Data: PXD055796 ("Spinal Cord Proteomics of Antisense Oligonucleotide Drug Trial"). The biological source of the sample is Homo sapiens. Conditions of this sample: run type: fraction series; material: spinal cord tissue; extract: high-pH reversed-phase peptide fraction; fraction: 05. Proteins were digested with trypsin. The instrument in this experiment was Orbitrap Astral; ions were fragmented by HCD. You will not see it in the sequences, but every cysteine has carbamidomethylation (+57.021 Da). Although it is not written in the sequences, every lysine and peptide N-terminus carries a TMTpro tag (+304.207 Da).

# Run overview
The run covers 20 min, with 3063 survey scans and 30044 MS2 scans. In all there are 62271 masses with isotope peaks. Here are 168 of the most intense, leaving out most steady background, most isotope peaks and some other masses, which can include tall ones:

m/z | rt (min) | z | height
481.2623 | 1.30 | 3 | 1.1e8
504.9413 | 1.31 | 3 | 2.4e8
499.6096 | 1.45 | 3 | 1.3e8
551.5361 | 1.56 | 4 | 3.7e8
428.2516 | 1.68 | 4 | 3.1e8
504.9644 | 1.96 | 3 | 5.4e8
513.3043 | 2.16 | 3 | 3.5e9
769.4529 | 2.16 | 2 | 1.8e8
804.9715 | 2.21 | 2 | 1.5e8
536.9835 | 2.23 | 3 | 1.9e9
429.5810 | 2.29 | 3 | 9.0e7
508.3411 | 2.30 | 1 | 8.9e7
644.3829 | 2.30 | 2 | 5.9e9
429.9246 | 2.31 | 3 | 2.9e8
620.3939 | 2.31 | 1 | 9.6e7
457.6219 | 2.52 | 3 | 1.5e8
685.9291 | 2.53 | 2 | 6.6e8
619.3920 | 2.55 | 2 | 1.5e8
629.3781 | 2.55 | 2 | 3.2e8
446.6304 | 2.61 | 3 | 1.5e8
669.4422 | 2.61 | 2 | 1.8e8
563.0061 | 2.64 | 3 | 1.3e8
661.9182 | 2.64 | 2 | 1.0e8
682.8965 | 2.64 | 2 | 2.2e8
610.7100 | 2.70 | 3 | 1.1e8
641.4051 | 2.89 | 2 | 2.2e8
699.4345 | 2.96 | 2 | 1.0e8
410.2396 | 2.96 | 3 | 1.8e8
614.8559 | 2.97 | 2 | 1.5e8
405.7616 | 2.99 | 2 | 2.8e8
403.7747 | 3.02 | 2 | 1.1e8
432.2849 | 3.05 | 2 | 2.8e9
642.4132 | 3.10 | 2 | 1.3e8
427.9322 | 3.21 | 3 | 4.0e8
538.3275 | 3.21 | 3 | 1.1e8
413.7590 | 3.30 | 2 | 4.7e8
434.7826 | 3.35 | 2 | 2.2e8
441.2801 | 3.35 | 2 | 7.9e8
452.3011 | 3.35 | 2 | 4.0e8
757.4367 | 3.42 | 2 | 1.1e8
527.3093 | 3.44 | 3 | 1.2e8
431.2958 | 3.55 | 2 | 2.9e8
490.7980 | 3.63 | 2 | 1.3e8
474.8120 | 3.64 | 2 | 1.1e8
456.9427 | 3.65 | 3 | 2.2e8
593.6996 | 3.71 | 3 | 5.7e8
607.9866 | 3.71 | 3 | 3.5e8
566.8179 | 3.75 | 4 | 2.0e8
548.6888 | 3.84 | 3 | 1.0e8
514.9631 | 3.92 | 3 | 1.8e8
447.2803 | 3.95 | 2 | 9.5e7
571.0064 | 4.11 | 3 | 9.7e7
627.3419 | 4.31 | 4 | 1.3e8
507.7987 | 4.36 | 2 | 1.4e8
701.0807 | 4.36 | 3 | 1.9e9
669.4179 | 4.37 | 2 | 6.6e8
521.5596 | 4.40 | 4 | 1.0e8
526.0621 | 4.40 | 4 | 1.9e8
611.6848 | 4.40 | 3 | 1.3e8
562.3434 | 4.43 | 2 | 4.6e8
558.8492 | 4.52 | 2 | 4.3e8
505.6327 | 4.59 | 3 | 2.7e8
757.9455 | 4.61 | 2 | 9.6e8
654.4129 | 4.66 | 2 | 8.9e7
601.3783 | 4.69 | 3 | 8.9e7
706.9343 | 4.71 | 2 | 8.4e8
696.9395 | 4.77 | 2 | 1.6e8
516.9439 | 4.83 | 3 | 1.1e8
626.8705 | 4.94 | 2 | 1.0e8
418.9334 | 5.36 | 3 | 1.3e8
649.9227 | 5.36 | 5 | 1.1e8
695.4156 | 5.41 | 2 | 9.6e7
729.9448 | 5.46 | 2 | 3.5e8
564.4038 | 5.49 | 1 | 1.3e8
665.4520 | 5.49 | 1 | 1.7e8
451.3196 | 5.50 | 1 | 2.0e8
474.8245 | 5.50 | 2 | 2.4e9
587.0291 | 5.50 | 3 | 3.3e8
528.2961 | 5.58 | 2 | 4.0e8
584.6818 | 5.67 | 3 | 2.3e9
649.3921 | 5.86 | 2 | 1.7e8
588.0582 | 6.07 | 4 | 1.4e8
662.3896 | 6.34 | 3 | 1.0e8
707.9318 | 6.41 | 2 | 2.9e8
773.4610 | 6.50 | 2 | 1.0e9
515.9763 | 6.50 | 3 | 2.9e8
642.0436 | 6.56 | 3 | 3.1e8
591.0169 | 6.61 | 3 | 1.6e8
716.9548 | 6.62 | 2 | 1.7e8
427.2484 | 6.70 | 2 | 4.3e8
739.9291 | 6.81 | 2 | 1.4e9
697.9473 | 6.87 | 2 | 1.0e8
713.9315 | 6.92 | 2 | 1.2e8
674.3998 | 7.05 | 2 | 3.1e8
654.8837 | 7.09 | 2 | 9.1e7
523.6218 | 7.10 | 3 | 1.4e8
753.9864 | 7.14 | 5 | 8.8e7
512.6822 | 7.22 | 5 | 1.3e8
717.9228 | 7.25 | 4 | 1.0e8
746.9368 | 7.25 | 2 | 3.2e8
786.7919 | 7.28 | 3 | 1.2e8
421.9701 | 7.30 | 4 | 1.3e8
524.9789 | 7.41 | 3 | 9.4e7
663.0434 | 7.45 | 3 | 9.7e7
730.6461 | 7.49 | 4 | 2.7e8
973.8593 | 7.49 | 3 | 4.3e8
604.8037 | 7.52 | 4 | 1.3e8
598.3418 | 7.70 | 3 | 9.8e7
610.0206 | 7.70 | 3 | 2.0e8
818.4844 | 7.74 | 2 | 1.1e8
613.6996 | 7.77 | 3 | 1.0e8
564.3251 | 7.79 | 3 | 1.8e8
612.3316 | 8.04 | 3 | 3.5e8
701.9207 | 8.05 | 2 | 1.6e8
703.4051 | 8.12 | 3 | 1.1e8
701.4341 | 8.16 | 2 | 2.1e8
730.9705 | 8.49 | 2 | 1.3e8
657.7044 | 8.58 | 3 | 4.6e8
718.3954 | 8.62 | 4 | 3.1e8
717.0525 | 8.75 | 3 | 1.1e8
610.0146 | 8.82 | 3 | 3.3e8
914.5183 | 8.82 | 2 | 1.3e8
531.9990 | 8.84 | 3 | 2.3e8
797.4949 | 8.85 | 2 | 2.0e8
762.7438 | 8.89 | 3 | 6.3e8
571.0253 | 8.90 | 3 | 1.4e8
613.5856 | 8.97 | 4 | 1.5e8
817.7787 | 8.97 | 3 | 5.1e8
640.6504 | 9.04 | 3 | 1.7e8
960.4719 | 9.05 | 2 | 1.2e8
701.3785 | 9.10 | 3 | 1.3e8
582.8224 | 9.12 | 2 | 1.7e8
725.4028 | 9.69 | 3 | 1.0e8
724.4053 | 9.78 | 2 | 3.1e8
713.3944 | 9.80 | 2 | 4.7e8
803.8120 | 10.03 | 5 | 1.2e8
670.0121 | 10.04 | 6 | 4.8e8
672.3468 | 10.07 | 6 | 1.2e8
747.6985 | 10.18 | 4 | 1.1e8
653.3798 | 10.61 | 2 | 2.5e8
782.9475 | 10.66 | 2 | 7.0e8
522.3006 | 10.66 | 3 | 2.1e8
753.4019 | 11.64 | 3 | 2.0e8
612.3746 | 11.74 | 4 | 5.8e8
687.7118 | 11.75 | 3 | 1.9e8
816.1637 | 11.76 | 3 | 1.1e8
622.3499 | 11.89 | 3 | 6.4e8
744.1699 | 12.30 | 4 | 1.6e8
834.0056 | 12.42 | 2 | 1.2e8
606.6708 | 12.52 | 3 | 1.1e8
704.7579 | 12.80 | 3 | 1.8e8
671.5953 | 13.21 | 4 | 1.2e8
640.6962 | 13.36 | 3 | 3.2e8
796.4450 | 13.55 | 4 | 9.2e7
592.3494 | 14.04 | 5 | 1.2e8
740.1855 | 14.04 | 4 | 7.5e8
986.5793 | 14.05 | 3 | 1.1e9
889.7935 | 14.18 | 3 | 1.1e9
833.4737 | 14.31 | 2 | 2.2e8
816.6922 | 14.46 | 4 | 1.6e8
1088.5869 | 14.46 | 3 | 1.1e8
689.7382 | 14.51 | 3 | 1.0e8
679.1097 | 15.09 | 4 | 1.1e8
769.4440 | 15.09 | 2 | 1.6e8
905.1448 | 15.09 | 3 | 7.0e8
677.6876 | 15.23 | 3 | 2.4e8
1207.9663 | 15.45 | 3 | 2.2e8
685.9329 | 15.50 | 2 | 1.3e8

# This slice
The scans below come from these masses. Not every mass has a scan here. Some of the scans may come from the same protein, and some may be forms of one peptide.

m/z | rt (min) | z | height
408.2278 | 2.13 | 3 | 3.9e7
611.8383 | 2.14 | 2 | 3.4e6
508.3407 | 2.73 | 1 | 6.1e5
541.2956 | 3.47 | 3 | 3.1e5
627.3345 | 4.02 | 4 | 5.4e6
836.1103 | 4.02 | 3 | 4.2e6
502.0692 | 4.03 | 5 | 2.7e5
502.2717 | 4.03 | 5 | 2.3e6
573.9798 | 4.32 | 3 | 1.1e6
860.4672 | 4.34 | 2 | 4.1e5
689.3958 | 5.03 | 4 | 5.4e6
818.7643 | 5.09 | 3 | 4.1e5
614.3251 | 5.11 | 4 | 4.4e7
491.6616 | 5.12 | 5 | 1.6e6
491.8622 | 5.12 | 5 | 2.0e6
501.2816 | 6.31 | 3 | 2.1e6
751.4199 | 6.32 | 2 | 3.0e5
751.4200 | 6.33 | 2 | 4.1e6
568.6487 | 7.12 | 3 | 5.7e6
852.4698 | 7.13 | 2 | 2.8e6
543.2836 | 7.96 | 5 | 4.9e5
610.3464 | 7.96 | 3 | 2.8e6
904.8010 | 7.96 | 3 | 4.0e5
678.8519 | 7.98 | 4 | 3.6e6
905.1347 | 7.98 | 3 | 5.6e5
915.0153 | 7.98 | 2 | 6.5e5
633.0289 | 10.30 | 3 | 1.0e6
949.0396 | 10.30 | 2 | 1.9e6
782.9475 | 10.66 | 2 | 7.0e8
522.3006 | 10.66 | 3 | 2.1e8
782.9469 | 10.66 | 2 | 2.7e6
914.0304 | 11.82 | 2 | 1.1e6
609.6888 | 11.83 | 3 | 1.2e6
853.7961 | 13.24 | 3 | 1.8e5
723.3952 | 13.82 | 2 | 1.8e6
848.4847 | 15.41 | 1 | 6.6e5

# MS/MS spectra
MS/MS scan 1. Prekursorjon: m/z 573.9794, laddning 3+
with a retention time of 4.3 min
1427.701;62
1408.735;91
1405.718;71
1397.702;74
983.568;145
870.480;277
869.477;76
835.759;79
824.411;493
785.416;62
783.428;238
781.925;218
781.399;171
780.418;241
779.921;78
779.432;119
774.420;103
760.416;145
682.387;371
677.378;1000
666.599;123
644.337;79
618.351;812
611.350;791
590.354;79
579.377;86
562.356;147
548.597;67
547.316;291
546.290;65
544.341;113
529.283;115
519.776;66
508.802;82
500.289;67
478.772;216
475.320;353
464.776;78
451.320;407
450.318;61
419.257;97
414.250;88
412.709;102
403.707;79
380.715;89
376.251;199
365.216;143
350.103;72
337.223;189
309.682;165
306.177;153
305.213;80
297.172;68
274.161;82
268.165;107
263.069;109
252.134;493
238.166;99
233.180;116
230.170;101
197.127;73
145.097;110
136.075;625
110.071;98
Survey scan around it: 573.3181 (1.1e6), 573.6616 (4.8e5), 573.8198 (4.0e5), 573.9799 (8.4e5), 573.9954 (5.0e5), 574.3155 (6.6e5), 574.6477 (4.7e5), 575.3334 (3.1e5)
Fragment matches: 305.213 tag ion, 306.177 y2^2, 350.103 int SDM[Oxidation], 376.251 b1, 451.320 y1, 475.320 b2, 544.341 b3-H2O, 562.356 b3, 611.350 y2, 677.378 b4, 682.387 y3, 760.416 b5-CH4SO, 783.428 y4, 824.411 b5
Peptide matches:
  AVSDM[Oxidation]LTACK | very high

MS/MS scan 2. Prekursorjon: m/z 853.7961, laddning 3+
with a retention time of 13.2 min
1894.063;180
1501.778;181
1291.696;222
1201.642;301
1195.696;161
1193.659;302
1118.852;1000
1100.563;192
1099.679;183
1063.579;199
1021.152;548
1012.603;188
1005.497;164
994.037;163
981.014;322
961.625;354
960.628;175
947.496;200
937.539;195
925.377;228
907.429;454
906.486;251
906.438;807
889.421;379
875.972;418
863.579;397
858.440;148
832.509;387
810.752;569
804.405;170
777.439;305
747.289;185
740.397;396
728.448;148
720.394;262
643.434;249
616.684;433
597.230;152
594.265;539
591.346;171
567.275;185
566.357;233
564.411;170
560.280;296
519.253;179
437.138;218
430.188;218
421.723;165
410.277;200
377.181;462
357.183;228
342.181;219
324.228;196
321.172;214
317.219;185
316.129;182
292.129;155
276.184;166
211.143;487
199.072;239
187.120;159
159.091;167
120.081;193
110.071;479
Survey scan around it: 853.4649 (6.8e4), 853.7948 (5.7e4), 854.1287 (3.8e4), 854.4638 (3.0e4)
Fragment matches: 110.071 imm(H), 120.081 imm(F), 159.091 imm(W), 720.394 y9-NH3^2, 777.439 y10^2, 863.579 y4, 889.421 b5-NH3, 906.438 b5, 960.628 y5, 961.625 y5 M+1, 1005.497 b6, 1195.696 y7-NH3
Peptide matches:
  DGWENVPPFDHPLIWK selected as M+1 | very low

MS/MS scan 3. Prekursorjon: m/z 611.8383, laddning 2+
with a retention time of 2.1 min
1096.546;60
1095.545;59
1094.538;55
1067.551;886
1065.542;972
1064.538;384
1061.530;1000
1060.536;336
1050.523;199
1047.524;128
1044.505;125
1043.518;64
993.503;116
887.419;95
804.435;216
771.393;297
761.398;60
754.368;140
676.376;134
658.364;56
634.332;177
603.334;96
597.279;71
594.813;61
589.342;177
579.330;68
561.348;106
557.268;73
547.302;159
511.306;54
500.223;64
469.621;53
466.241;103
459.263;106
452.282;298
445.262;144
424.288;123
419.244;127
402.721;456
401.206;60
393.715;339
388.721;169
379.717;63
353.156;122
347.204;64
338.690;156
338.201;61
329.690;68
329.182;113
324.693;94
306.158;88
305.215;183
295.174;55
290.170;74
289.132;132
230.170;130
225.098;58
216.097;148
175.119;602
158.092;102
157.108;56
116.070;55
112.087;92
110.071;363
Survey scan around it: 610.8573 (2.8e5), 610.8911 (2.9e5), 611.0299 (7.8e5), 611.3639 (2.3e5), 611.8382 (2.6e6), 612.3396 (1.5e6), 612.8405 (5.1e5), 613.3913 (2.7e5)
Fragment matches: 110.071 imm(H), 112.087 imm(R-NH3), 157.108 y1-H2O, 158.092 y1-NH3, 175.119 y1, 289.132 y2-NH3, 305.215 tag ion, 306.158 y2, 329.182 int SQL, 353.156 int HSQ, 393.715 b4-H2O^2, 402.721 b4^2, 419.244 y3, 424.288 a1, 452.282 b1, 459.263 b5^2, 466.241 int HSQL, 547.302 y4, 561.348 a2, 589.342 b2, 603.334 precursor-NH3^2, 634.332 y5, 658.364 b3-H2O, 676.376 b3, 754.368 y6-NH3, 771.393 y6, 804.435 b4
Peptide matches:
  FHSQLMR | very high

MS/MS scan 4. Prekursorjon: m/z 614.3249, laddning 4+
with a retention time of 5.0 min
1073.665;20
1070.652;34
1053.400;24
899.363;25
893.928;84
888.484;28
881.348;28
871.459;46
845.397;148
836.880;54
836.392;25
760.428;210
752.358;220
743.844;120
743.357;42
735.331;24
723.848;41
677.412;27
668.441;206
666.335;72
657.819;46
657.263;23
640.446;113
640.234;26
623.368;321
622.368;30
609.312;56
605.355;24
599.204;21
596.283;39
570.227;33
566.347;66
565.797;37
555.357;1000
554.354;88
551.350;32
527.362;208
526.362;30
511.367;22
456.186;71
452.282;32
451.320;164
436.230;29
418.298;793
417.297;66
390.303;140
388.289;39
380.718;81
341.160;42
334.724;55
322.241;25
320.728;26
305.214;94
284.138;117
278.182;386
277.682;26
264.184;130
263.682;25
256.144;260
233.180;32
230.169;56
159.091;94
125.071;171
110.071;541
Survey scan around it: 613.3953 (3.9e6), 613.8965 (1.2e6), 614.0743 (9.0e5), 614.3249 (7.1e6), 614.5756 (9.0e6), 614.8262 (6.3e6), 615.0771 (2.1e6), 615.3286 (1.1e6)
Fragment matches: 110.071 imm(H), 159.091 imm(W), 256.144 int PW-CO, 278.182 b2^2, 284.138 int PW, 305.214 tag ion, 334.724 b3^2, 341.160 int PWG, 380.718 y4^2, 390.303 a1, 418.298 b1, 436.230 y5-NH3^2, 451.320 y1, 456.186 int PWGD, 527.362 a2, 555.357 b2, 565.797 y7^2, 566.347 y2, 570.227 int PWGDN, 596.283 y13^3, 605.355 y3-H2O, 609.312 y8^2, 623.368 y3, 640.446 a3, 657.263 int PWGDNS, 657.819 y9-NH3^2, 666.335 y9^2, 668.441 b3, 723.848 y10^2, 743.357 y11-H2O^2, 743.844 y11-NH3^2, 752.358 y11^2, 760.428 y4, 836.392 y12-H2O^2, 836.880 y12-NH3^2, 845.397 y12^2, 871.459 y5-NH3, 888.484 y5, 893.928 y13^2
Peptide matches:
  LHIPWGDNSNQQHGDK | very high

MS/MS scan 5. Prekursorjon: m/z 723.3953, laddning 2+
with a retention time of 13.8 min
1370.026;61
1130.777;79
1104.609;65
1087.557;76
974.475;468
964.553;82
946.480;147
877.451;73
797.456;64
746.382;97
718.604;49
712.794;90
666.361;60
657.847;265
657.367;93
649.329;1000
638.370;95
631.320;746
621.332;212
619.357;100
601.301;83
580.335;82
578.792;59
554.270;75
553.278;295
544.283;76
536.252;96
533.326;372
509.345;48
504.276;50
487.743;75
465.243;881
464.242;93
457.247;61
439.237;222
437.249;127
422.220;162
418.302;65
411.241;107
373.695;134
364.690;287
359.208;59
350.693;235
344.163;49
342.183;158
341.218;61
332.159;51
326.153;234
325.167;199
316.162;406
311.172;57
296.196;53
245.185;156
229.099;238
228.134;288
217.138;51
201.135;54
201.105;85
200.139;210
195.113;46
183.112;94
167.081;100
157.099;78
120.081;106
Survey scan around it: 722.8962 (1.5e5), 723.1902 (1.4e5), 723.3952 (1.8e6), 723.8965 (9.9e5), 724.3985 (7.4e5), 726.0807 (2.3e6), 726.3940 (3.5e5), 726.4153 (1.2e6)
Fragment matches: 245.185 y2, 326.153 int PPM, 341.218 y3-H2O, 342.183 int PMI, 437.249 a1, 439.237 int PPMI, 465.243 b1, 544.283 b2-H2O, 553.278 int PPMIN, 621.332 a3, 631.320 b3-H2O, 649.329 b3, 666.361 int PPMINL, 746.382 b4, 797.456 y7, 946.480 a6, 974.475 b6, 1087.557 b7
Peptide matches:
  CPSPPMINLI | very high

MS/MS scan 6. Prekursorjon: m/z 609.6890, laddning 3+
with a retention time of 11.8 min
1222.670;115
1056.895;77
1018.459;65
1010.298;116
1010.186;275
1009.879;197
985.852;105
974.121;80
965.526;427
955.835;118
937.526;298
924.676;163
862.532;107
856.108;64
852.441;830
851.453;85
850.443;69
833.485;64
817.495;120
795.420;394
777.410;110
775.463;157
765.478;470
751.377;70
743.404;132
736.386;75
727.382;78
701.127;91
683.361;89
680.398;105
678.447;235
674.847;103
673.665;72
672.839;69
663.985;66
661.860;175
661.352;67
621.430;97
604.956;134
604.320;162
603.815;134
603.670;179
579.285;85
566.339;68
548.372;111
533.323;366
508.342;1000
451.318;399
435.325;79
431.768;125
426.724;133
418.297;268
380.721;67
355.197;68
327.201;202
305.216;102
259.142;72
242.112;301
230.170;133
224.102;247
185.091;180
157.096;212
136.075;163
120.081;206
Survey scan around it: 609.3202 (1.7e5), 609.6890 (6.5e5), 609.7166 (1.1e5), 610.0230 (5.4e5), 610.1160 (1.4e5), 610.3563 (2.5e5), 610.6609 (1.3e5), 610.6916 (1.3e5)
Fragment matches: 120.081 imm(F), 157.096 int PS-CO, 185.091 int PS, 224.102 int PSG-H2O, 242.112 int PSG, 305.216 tag ion, 355.197 int GLPS, 418.297 b1, 431.768 y6^2, 451.318 y1, 508.342 y2, 533.323 b2, 621.430 y3, 678.447 y4, 680.398 b3, 765.478 y5, 777.410 b4-H2O, 795.420 b4, 852.441 b5, 862.532 y6, 937.526 a6, 965.526 b6
Peptide matches:
  LDFDGLPSGIGK | very high

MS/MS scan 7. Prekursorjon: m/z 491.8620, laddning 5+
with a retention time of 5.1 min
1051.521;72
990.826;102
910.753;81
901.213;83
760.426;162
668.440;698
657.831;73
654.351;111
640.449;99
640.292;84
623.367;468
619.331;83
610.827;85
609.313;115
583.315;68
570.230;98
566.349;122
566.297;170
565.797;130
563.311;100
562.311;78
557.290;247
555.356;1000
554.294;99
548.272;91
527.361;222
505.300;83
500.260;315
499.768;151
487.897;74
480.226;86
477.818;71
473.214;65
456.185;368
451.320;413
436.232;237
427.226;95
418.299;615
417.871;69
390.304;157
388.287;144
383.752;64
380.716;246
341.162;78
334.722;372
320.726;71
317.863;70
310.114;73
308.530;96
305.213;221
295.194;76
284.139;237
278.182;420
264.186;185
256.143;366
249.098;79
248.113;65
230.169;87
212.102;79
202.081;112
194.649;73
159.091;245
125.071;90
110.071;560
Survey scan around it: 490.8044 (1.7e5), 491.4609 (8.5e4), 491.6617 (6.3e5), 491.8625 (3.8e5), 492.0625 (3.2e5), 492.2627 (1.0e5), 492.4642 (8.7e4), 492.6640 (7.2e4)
Fragment matches: 110.071 imm(H), 159.091 imm(W), 202.081 int NS, 256.143 int PW-CO, 278.182 b2^2, 284.139 int PW, 305.213 tag ion, 310.114 int HGD, 334.722 b3^2, 341.162 int PWG, 380.716 y4^2, 390.304 a1, 418.299 b1, 436.232 y5-NH3^2, 451.320 y1, 456.185 int PWGD, 499.768 y6-H2O^2, 500.260 y6-NH3^2, 527.361 a2, 555.356 b2, 557.290 y7-NH3^2, 562.311 b7^2, 565.797 y7^2, 566.297 y7^2 M+1, 566.349 y2, 570.230 int PWGDN, 609.313 y8^2, 610.827 b8-NH3^2, 619.331 b8^2, 623.367 y3, 640.449 a3, 668.440 b3, 760.426 y4
Peptide matches:
  LHIPWGDNSNQQHGDK selected as M+1 | very high

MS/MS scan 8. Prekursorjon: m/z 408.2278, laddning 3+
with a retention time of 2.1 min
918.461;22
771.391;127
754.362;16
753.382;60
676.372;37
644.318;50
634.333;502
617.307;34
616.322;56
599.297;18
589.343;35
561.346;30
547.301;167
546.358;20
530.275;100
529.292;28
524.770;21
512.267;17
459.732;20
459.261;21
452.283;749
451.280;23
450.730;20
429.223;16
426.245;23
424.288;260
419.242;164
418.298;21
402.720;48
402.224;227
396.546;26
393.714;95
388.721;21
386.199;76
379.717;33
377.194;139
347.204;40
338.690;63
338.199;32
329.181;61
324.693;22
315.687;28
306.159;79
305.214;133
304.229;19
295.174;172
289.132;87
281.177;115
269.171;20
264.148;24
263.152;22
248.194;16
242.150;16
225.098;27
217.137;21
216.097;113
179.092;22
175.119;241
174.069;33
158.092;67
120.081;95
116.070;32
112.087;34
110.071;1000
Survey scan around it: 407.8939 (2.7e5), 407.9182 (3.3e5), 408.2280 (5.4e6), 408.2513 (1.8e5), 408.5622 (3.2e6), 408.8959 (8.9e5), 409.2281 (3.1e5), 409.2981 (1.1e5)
Same neutral mass as scan 3, at another charge and at about the same time. Shared peaks include that scan's b4^2, b5^2, y1, y2, y3, y4, y5 and y6.
Fragment matches: 110.071 imm(H), 112.087 imm(R-NH3), 120.081 imm(F), 158.092 y1-NH3, 175.119 y1, 216.097 int SQ, 225.098 int HS, 242.150 int QL, 289.132 y2-NH3, 295.174 b2^2, 305.214 tag ion, 306.159 y2, 329.181 int SQL, 338.690 b3^2, 377.194 y6-H2O^2, 386.199 y6^2, 393.714 b4-H2O^2, 402.224 precursor-H2O^3, 402.720 b4^2, 419.242 y3, 424.288 a1, 452.283 b1, 459.261 b5^2, 529.292 y4-H2O, 530.275 y4-NH3, 547.301 y4, 561.346 a2, 589.343 b2, 616.322 y5-H2O, 617.307 y5-NH3, 634.333 y5, 676.372 b3, 753.382 y6-H2O, 754.362 y6-NH3, 771.391 y6
Peptide matches:
  FHSQLMR | very high

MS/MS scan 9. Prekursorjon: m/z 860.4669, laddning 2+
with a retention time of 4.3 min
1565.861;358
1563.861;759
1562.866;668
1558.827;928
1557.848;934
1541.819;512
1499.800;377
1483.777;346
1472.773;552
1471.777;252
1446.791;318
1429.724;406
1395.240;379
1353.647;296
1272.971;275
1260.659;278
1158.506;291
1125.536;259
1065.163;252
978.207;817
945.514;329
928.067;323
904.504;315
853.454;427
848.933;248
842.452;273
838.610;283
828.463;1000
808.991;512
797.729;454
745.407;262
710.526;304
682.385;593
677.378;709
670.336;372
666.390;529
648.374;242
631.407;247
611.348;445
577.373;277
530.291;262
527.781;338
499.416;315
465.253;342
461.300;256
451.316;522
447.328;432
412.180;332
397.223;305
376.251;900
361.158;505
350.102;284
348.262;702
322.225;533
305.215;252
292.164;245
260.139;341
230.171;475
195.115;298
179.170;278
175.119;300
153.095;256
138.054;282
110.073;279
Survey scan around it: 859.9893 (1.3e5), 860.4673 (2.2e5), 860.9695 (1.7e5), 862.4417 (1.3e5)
Same neutral mass as scan 1, in a different charge state and at about the same time. The peaks in common include scan 1's b1, b4, y1, y2 and y3.
Fragment matches: 305.215 tag ion, 348.262 a1, 376.251 b1, 447.328 a2, 451.316 y1, 611.348 y2, 677.378 b4, 682.385 y3, 828.463 precursor-CH4SO^2
Peptide matches:
  AVSDM[Oxidation]LTACK | very high

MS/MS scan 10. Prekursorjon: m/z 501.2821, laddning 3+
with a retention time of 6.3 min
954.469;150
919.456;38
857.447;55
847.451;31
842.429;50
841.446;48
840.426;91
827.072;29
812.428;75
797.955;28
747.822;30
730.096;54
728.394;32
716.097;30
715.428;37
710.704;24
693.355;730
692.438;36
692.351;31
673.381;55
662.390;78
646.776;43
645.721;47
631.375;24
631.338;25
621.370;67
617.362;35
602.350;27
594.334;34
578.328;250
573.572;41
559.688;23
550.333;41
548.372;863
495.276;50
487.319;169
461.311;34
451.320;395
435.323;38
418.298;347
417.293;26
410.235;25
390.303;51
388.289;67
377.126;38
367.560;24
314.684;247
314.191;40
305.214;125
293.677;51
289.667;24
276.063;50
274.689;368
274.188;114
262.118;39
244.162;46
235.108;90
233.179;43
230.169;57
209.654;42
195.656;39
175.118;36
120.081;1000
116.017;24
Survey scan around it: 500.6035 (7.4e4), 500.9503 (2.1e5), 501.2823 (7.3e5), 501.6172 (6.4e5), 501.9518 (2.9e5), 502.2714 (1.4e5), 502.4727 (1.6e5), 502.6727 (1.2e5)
Fragment matches: 120.081 imm(F), 262.118 int FN, 274.689 y2^2, 276.063 int CD, 305.214 tag ion, 390.303 a1, 418.298 b1, 451.320 y1, 495.276 precursor-H2O^3, 548.372 y2, 550.333 a2, 578.328 b2, 693.355 b3, 812.428 a4, 840.426 b4, 954.469 b5
Peptide matches:
  LCDFNPK | very high

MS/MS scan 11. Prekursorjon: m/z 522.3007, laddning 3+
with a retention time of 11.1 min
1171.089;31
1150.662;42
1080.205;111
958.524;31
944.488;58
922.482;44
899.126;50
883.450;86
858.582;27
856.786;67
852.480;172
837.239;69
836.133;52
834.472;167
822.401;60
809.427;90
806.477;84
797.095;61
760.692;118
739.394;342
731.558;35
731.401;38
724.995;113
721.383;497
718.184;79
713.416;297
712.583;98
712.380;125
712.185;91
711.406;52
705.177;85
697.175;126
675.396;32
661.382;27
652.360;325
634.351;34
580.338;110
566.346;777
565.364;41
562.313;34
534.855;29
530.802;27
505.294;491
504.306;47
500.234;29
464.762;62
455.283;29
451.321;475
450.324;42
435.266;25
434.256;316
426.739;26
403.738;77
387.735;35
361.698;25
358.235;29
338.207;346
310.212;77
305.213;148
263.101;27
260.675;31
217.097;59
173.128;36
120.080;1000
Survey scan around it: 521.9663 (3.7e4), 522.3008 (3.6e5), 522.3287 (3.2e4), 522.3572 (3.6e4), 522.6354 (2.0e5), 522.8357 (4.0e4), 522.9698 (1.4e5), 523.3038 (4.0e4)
Fragment matches: 120.080 imm(F), 263.101 int FD, 305.213 tag ion, 434.256 b1, 451.321 y1, 505.294 b2, 530.802 y6^2, 566.346 y2, 634.351 b3-H2O, 652.360 b3, 713.416 y3, 721.383 b4-H2O, 739.394 b4, 834.472 b5-H2O, 852.480 b5
Peptide matches:
  EAFSLFDK | very high

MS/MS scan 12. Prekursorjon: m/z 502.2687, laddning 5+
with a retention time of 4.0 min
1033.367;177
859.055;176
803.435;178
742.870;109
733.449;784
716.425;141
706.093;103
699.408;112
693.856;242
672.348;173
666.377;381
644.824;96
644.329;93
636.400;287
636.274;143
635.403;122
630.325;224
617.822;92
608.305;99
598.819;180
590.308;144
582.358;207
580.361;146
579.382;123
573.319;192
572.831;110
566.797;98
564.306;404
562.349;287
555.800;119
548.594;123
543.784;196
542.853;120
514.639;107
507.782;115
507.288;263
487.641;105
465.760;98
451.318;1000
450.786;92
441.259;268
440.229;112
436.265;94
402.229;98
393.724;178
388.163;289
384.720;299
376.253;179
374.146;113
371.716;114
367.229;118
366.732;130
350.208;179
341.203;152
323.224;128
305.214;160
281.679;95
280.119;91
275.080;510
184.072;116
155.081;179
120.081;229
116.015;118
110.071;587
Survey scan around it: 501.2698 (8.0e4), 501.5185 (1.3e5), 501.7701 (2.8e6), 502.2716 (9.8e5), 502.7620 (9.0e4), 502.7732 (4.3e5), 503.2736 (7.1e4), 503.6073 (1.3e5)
Fragment matches: 110.071 imm(H), 155.081 int PG, 275.080 int NC, 281.679 y2-NH3^2, 305.214 tag ion, 341.203 b4-H2O^2, 350.208 b4^2, 367.229 y4^2, 374.146 int NCV, 376.253 b1, 384.720 b5-H2O^2, 388.163 int NCL, 393.724 b5^2, 441.259 b6-H2O^2, 451.318 y1, 507.288 b7^2, 555.800 b8-NH3^2, 562.349 b3, 564.306 b8^2, 579.382 y2, 636.400 y3, 644.329 b9^2, 693.856 b10^2, 699.408 b4, 716.425 y4-NH3, 733.449 y4
Peptide matches:
  AVSHSLNNCVNCLPGQK selected as M+1 | very high

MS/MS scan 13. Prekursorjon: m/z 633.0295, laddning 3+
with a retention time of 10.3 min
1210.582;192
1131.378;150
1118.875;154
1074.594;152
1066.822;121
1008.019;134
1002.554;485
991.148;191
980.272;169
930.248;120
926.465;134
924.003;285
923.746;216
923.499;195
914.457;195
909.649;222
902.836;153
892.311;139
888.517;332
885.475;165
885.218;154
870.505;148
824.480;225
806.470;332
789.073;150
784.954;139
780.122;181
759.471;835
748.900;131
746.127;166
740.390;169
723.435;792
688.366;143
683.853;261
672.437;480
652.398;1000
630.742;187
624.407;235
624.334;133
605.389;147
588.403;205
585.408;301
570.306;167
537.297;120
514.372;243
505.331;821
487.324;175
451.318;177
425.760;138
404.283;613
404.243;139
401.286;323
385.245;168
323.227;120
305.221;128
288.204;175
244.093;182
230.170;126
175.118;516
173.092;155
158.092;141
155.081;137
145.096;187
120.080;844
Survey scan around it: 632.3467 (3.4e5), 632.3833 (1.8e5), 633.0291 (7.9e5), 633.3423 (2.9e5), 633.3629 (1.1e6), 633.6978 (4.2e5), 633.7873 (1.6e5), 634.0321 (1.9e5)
Fragment matches: 120.080 imm(F), 145.096 int AT-CO, 155.081 int AT-H2O, 158.092 y1-NH3, 173.092 int AT, 175.118 y1, 244.093 int NE, 288.204 y2, 385.245 int SALL, 401.286 y3, 404.283 b1, 487.324 b2-H2O, 505.331 b2, 514.372 y4, 537.297 y10^2, 585.408 y5, 624.407 a3, 652.398 b3, 672.437 y6, 688.366 y13-NH3^2, 723.435 b4, 759.471 y7, 806.470 b5-H2O, 824.480 b5, 870.505 y8-H2O, 888.517 y8, 1002.554 y9
Peptide matches:
  VTFATANESSALLIR | very high

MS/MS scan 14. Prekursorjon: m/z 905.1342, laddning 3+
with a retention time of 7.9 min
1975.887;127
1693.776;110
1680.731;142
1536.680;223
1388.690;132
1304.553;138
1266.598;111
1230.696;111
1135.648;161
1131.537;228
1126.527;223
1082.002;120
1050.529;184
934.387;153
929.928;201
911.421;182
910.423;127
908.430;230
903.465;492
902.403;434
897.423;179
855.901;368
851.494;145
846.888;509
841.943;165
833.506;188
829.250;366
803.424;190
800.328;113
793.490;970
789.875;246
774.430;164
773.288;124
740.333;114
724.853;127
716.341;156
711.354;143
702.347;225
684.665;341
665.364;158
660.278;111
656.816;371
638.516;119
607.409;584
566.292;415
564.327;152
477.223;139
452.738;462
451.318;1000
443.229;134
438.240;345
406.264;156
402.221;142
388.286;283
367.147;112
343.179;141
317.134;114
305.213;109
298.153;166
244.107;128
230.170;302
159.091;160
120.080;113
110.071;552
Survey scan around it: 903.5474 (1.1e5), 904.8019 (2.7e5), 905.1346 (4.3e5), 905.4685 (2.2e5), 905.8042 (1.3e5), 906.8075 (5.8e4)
Fragment matches: 110.071 imm(H), 120.080 imm(F), 159.091 imm(W), 244.107 int WG, 305.213 tag ion, 406.264 b1, 443.229 b5-H2O^2, 451.318 y1, 566.292 b2, 607.409 y3, 656.816 b8^2, 665.364 b3, 716.341 b9-H2O^2, 793.490 y4, 846.888 b11^2, 902.403 b12-NH3^2, 903.465 b5, 1050.529 b6, 1082.002 b15^2, 1131.537 b16^2, 1135.648 y7
Peptide matches:
  TCVHTFFDHQDQVWGVK selected as M+1 | very high

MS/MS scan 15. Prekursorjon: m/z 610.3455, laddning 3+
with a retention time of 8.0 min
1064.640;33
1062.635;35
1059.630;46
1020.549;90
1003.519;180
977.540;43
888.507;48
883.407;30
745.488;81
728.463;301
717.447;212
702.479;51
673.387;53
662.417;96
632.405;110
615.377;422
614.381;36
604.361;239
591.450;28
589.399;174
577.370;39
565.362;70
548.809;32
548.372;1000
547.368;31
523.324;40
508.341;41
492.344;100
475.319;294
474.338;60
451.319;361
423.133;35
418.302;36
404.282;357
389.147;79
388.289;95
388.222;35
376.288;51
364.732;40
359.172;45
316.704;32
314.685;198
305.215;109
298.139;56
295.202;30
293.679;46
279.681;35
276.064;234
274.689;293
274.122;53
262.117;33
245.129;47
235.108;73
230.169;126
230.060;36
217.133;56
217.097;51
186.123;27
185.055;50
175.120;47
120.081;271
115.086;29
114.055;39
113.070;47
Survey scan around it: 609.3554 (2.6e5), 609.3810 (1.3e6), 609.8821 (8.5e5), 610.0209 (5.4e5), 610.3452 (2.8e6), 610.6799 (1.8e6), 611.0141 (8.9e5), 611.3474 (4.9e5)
Against scan 10, the neutral mass is about 327.19 Da heavier. Shared peaks include that scan's y1, y2 and y2^2. Shifted by that mass: scan 10's b1 to 745.488 (b4 here), b3 to 1020.549 (b6 here).
Fragment matches: 120.081 imm(F), 262.117 int FN, 274.122 int LC, 274.689 y2^2, 276.064 int CD, 305.215 tag ion, 316.704 b3^2, 359.172 int FNP, 364.732 b4-NH3^2, 376.288 a1, 389.147 int LCD, 404.282 b1, 423.133 int CDF, 451.319 y1, 475.319 b2, 548.372 y2, 615.377 b3-NH3, 632.405 b3, 662.417 y3, 728.463 b4-NH3, 745.488 b4, 1003.519 b6-NH3, 1020.549 b6
Peptide matches:
  VAR[Deamidated]LCDFNPK | high

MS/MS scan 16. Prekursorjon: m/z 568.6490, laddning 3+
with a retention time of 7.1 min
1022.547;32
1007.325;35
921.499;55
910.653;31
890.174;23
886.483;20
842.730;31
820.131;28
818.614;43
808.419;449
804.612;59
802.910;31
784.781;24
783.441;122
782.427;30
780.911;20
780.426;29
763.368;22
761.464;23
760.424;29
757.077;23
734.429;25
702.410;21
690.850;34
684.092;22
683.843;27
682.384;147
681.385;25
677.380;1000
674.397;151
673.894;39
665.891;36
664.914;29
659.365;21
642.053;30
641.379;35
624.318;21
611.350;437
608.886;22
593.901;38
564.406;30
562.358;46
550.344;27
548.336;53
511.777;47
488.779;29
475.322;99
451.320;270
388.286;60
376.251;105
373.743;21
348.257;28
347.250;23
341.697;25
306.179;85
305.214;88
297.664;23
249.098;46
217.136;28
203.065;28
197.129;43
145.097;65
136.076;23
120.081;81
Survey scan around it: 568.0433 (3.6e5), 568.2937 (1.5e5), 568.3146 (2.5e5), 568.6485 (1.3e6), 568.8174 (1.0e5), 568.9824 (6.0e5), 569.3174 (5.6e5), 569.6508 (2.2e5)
Compared with scan 1, this peptide measures about 15.99 Da lighter. The peaks in common include scan 1's b2, b3, b4, y1, y2, y2^2, y3 and y4. Moved by the same mass: scan 1's b5 to 808.419.
Fragment matches: 203.065 int SD, 297.664 y2-NH3^2, 305.214 tag ion, 306.179 y2^2, 341.697 y3^2, 348.257 a1, 376.251 b1, 451.320 y1, 475.322 b2, 562.358 b3, 611.350 y2, 659.365 b4-H2O, 677.380 b4, 682.384 y3, 780.426 a5, 783.441 y4, 808.419 b5, 921.499 b6, 1022.547 b7
Peptide matches:
  AVSDMLTACK | very high

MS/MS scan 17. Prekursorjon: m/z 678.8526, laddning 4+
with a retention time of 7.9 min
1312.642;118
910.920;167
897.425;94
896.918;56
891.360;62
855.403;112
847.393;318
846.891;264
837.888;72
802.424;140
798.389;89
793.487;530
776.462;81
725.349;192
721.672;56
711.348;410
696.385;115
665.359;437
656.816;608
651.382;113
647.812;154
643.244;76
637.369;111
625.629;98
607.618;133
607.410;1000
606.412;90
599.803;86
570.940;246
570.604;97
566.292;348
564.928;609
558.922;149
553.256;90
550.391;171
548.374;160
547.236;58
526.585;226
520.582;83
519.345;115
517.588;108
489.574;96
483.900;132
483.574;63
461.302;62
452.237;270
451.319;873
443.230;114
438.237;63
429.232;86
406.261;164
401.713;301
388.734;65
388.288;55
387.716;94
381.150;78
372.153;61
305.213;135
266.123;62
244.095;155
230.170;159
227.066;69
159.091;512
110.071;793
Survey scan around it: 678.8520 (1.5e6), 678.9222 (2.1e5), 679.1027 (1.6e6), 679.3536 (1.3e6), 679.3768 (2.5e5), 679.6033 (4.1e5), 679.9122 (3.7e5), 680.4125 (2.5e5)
Fragment matches: 110.071 imm(H), 159.091 imm(W), 244.095 int QD, 266.123 int HQ, 305.213 tag ion, 372.153 int QDQ, 381.150 int DHQ, 388.734 y4-NH3^2, 401.713 b4^2, 406.261 b1, 443.230 b5-H2O^2, 451.319 y1, 452.237 b5^2, 483.900 b9^3, 526.585 b10^3, 550.391 y2, 564.928 b11^3, 566.292 b2, 607.410 y3, 607.618 b12^3, 637.369 a3, 647.812 b8-H2O^2, 656.816 b8^2, 665.359 b3, 721.672 b15^3, 725.349 b9^2, 776.462 y4-NH3, 793.487 y4, 802.424 b4, 837.888 b11-H2O^2, 846.891 b11^2, 847.393 b11^2 M+1, 910.920 b12^2, 1312.642 b8
Peptide matches:
  TCVHTFFDHQDQVWGVK | very high

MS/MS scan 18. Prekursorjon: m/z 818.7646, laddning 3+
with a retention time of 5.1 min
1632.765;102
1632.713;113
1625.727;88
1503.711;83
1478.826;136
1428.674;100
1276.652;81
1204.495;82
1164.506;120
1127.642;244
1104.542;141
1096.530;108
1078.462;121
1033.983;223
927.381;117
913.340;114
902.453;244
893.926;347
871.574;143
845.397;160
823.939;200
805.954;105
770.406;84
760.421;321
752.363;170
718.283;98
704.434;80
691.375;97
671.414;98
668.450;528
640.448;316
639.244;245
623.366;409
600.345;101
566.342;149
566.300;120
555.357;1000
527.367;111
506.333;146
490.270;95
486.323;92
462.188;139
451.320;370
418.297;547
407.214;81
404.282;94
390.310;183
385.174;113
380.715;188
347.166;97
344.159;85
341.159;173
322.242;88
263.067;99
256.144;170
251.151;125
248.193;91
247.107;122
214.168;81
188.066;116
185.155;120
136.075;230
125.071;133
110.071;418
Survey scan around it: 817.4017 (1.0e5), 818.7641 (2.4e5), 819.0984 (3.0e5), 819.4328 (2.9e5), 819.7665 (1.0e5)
Same neutral mass as scan 4, in a different charge state and at about the same time. The peaks in common include scan 4's y1, y2, y3, y4, y4^2, y11^2, y12^2 and y13^2.
Fragment matches: 110.071 imm(H), 251.151 int HI, 341.159 int PWG, 380.715 y4^2, 390.310 a1, 418.297 b1, 451.320 y1, 527.367 a2, 555.357 b2, 566.342 y2, 623.366 y3, 640.448 a3, 668.450 b3, 752.363 y11^2, 760.421 y4, 845.397 y12^2, 893.926 y13^2, 1428.674 y10-H2O, 1503.711 y11
Peptide matches:
  LHIPWGDNSNQQHGDK | very high

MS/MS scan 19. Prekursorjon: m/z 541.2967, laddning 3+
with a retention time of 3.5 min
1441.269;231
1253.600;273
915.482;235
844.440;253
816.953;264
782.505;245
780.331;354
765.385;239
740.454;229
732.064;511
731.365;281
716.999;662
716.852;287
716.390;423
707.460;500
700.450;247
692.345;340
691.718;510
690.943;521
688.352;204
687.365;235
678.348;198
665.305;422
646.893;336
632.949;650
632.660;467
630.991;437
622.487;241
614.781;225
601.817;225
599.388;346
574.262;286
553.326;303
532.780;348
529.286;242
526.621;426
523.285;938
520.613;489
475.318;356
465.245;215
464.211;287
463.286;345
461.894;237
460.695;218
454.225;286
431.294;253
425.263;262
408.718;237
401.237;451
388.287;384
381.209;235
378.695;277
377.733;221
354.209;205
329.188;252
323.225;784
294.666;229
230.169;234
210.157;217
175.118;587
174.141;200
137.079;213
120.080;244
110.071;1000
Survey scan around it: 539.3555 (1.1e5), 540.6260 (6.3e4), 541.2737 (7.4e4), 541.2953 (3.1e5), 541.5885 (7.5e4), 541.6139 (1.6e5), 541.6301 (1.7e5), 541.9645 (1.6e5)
Fragment matches: 110.071 imm(H), 175.118 y1, 378.695 y6-NH3^2, 425.263 y3, 523.285 b2, 553.326 y4, 716.390 y5, 844.440 y7, 915.482 y8
Peptide matches:
  SMIAAAGYQHIR | moderate

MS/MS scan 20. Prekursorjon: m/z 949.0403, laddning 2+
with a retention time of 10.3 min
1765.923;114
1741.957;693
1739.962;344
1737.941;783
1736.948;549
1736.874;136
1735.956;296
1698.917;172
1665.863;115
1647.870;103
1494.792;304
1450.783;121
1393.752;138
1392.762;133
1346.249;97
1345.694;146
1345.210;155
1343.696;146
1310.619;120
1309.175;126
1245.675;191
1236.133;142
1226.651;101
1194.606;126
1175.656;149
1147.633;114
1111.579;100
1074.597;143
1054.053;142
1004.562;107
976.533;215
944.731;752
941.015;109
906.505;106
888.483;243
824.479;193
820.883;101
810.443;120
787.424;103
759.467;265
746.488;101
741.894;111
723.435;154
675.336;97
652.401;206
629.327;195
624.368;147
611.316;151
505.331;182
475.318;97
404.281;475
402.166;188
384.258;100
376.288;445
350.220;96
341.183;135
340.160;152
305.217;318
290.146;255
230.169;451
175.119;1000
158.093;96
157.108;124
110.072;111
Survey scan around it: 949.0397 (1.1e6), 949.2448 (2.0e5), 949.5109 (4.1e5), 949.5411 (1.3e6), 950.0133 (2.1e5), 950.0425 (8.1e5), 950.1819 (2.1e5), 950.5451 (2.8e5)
The same neutral mass as scan 13, at another charge and at about the same time. Recurring here: that scan's b1, b2, b3, b4, b5, y1 and y7.
Fragment matches: 157.108 y1-H2O, 158.093 y1-NH3, 175.119 y1, 305.217 tag ion, 376.288 a1, 384.258 y3-NH3, 404.281 b1, 505.331 b2, 652.401 b3, 723.435 b4, 759.467 y7, 824.479 b5, 1245.675 y12, 1392.762 y13
Peptide matches:
  VTFATANESSALLIR | very high

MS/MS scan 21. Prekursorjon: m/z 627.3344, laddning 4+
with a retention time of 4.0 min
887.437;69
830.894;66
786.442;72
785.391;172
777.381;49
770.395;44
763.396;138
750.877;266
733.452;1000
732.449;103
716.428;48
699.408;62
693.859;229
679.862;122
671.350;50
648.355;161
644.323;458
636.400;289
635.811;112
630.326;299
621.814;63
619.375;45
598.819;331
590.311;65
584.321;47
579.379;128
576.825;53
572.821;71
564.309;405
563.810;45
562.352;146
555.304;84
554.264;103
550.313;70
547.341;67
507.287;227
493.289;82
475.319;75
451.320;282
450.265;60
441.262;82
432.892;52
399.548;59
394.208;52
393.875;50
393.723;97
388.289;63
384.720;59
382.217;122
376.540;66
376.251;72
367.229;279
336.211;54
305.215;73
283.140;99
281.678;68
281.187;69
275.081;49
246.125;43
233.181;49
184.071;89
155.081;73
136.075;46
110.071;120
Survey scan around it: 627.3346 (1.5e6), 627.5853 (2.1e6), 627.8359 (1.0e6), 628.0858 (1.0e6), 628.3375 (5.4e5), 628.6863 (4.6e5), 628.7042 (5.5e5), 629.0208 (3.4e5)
Fragment matches: 110.071 imm(H), 155.081 int PG, 275.081 int NC, 281.678 y2-NH3^2, 283.140 int PGQ, 305.215 tag ion, 367.229 y4^2, 376.251 b1, 384.720 b5-H2O^2, 393.723 b5^2, 441.262 b6-H2O^2, 450.265 b6^2, 451.320 y1, 475.319 b2, 507.287 b7^2, 555.304 b8-H2O^2, 562.352 b3, 564.309 b8^2, 579.379 y2, 619.375 y3-NH3, 635.811 b9-NH3^2, 636.400 y3, 644.323 b9^2, 693.859 b10^2, 699.408 b4, 716.428 y4-NH3, 733.452 y4, 750.877 b11^2, 786.442 b5, 830.894 b12^2, 887.437 b13^2
Peptide matches:
  AVSHSLNNCVNCLPGQK | very high

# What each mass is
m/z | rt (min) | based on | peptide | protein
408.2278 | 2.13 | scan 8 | FHSQLMR | SRP9
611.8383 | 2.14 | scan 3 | FHSQLMR | SRP9
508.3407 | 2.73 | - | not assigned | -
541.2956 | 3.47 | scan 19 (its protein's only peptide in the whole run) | SMIAAAGYQHIR (uncertain) | MLST8, if the peptide is right (rests on one peptide)
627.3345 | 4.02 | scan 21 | AVSHSLNNCVNCLPGQK | TLN2
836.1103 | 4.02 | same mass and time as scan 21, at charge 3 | AVSHSLNNCVNCLPGQK | TLN2
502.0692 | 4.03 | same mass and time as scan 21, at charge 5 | AVSHSLNNCVNCLPGQK | TLN2
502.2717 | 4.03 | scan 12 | AVSHSLNNCVNCLPGQK selected as M+1 | TLN2
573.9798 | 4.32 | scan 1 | AVSDM[Oxidation]LTACK | TLN2
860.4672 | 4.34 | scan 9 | AVSDM[Oxidation]LTACK | TLN2
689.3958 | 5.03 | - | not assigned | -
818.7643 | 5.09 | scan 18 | LHIPWGDNSNQQHGDK | GNA13
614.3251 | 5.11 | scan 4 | LHIPWGDNSNQQHGDK | GNA13
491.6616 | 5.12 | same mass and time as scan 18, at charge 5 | LHIPWGDNSNQQHGDK | GNA13
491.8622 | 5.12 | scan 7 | LHIPWGDNSNQQHGDK selected as M+1 | GNA13
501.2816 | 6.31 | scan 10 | LCDFNPK | CLTA (or a close relative)
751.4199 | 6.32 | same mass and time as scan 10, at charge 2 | LCDFNPK | CLTA (or a close relative)
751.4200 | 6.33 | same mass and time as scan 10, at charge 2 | LCDFNPK | CLTA (or a close relative)
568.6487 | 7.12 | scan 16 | AVSDMLTACK | TLN2
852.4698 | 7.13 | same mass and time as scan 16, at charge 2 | AVSDMLTACK | TLN2
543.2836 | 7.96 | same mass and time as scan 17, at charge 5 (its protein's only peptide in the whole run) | TCVHTFFDHQDQVWGVK | SKIC8 (rests on one peptide)
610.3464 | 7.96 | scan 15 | VAR[Deamidated]LCDFNPK | CLTA
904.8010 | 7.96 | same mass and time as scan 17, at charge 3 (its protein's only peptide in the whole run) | TCVHTFFDHQDQVWGVK | SKIC8 (rests on one peptide)
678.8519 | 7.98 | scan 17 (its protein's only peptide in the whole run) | TCVHTFFDHQDQVWGVK | SKIC8 (rests on one peptide)
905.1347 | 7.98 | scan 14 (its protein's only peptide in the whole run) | TCVHTFFDHQDQVWGVK selected as M+1 | SKIC8 (rests on one peptide)
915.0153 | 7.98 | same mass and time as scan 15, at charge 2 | VAR[Deamidated]LCDFNPK | CLTA
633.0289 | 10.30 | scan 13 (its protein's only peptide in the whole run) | VTFATANESSALLIR | PXK (rests on one peptide)
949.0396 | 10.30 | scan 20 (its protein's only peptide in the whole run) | VTFATANESSALLIR | PXK (rests on one peptide)
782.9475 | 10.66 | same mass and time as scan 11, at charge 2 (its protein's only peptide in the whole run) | EAFSLFDK | CALM1 (or a close relative) (rests on one peptide)
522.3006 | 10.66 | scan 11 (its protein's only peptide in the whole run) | EAFSLFDK | CALM1 (or a close relative) (rests on one peptide)
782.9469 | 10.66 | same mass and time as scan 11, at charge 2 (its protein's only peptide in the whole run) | EAFSLFDK | CALM1 (or a close relative) (rests on one peptide)
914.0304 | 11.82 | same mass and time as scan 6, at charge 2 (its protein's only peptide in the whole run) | LDFDGLPSGIGK | FLII (rests on one peptide)
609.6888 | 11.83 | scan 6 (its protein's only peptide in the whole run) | LDFDGLPSGIGK | FLII (rests on one peptide)
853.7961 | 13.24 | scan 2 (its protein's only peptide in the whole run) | DGWENVPPFDHPLIWK selected as M+1 (only a guess) | SDSL, if the peptide is right (rests on one peptide)
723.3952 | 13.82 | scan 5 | CPSPPMINLI | PPT1
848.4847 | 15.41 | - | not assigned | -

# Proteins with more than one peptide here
- Scans 1, 9, 12, 16 and 21: 2 peptides of Talin-2 (TLN2, Q9Y4G6). These scans cover residues 1193-1209 and 2212-2221 of its 2542 residues.
- Scans 10 and 15: 2 peptides of Clathrin light chain A (CLTA, P09496). These scans cover residues 214-223 of its 248 residues. 1 of the peptides could also come from a close relative.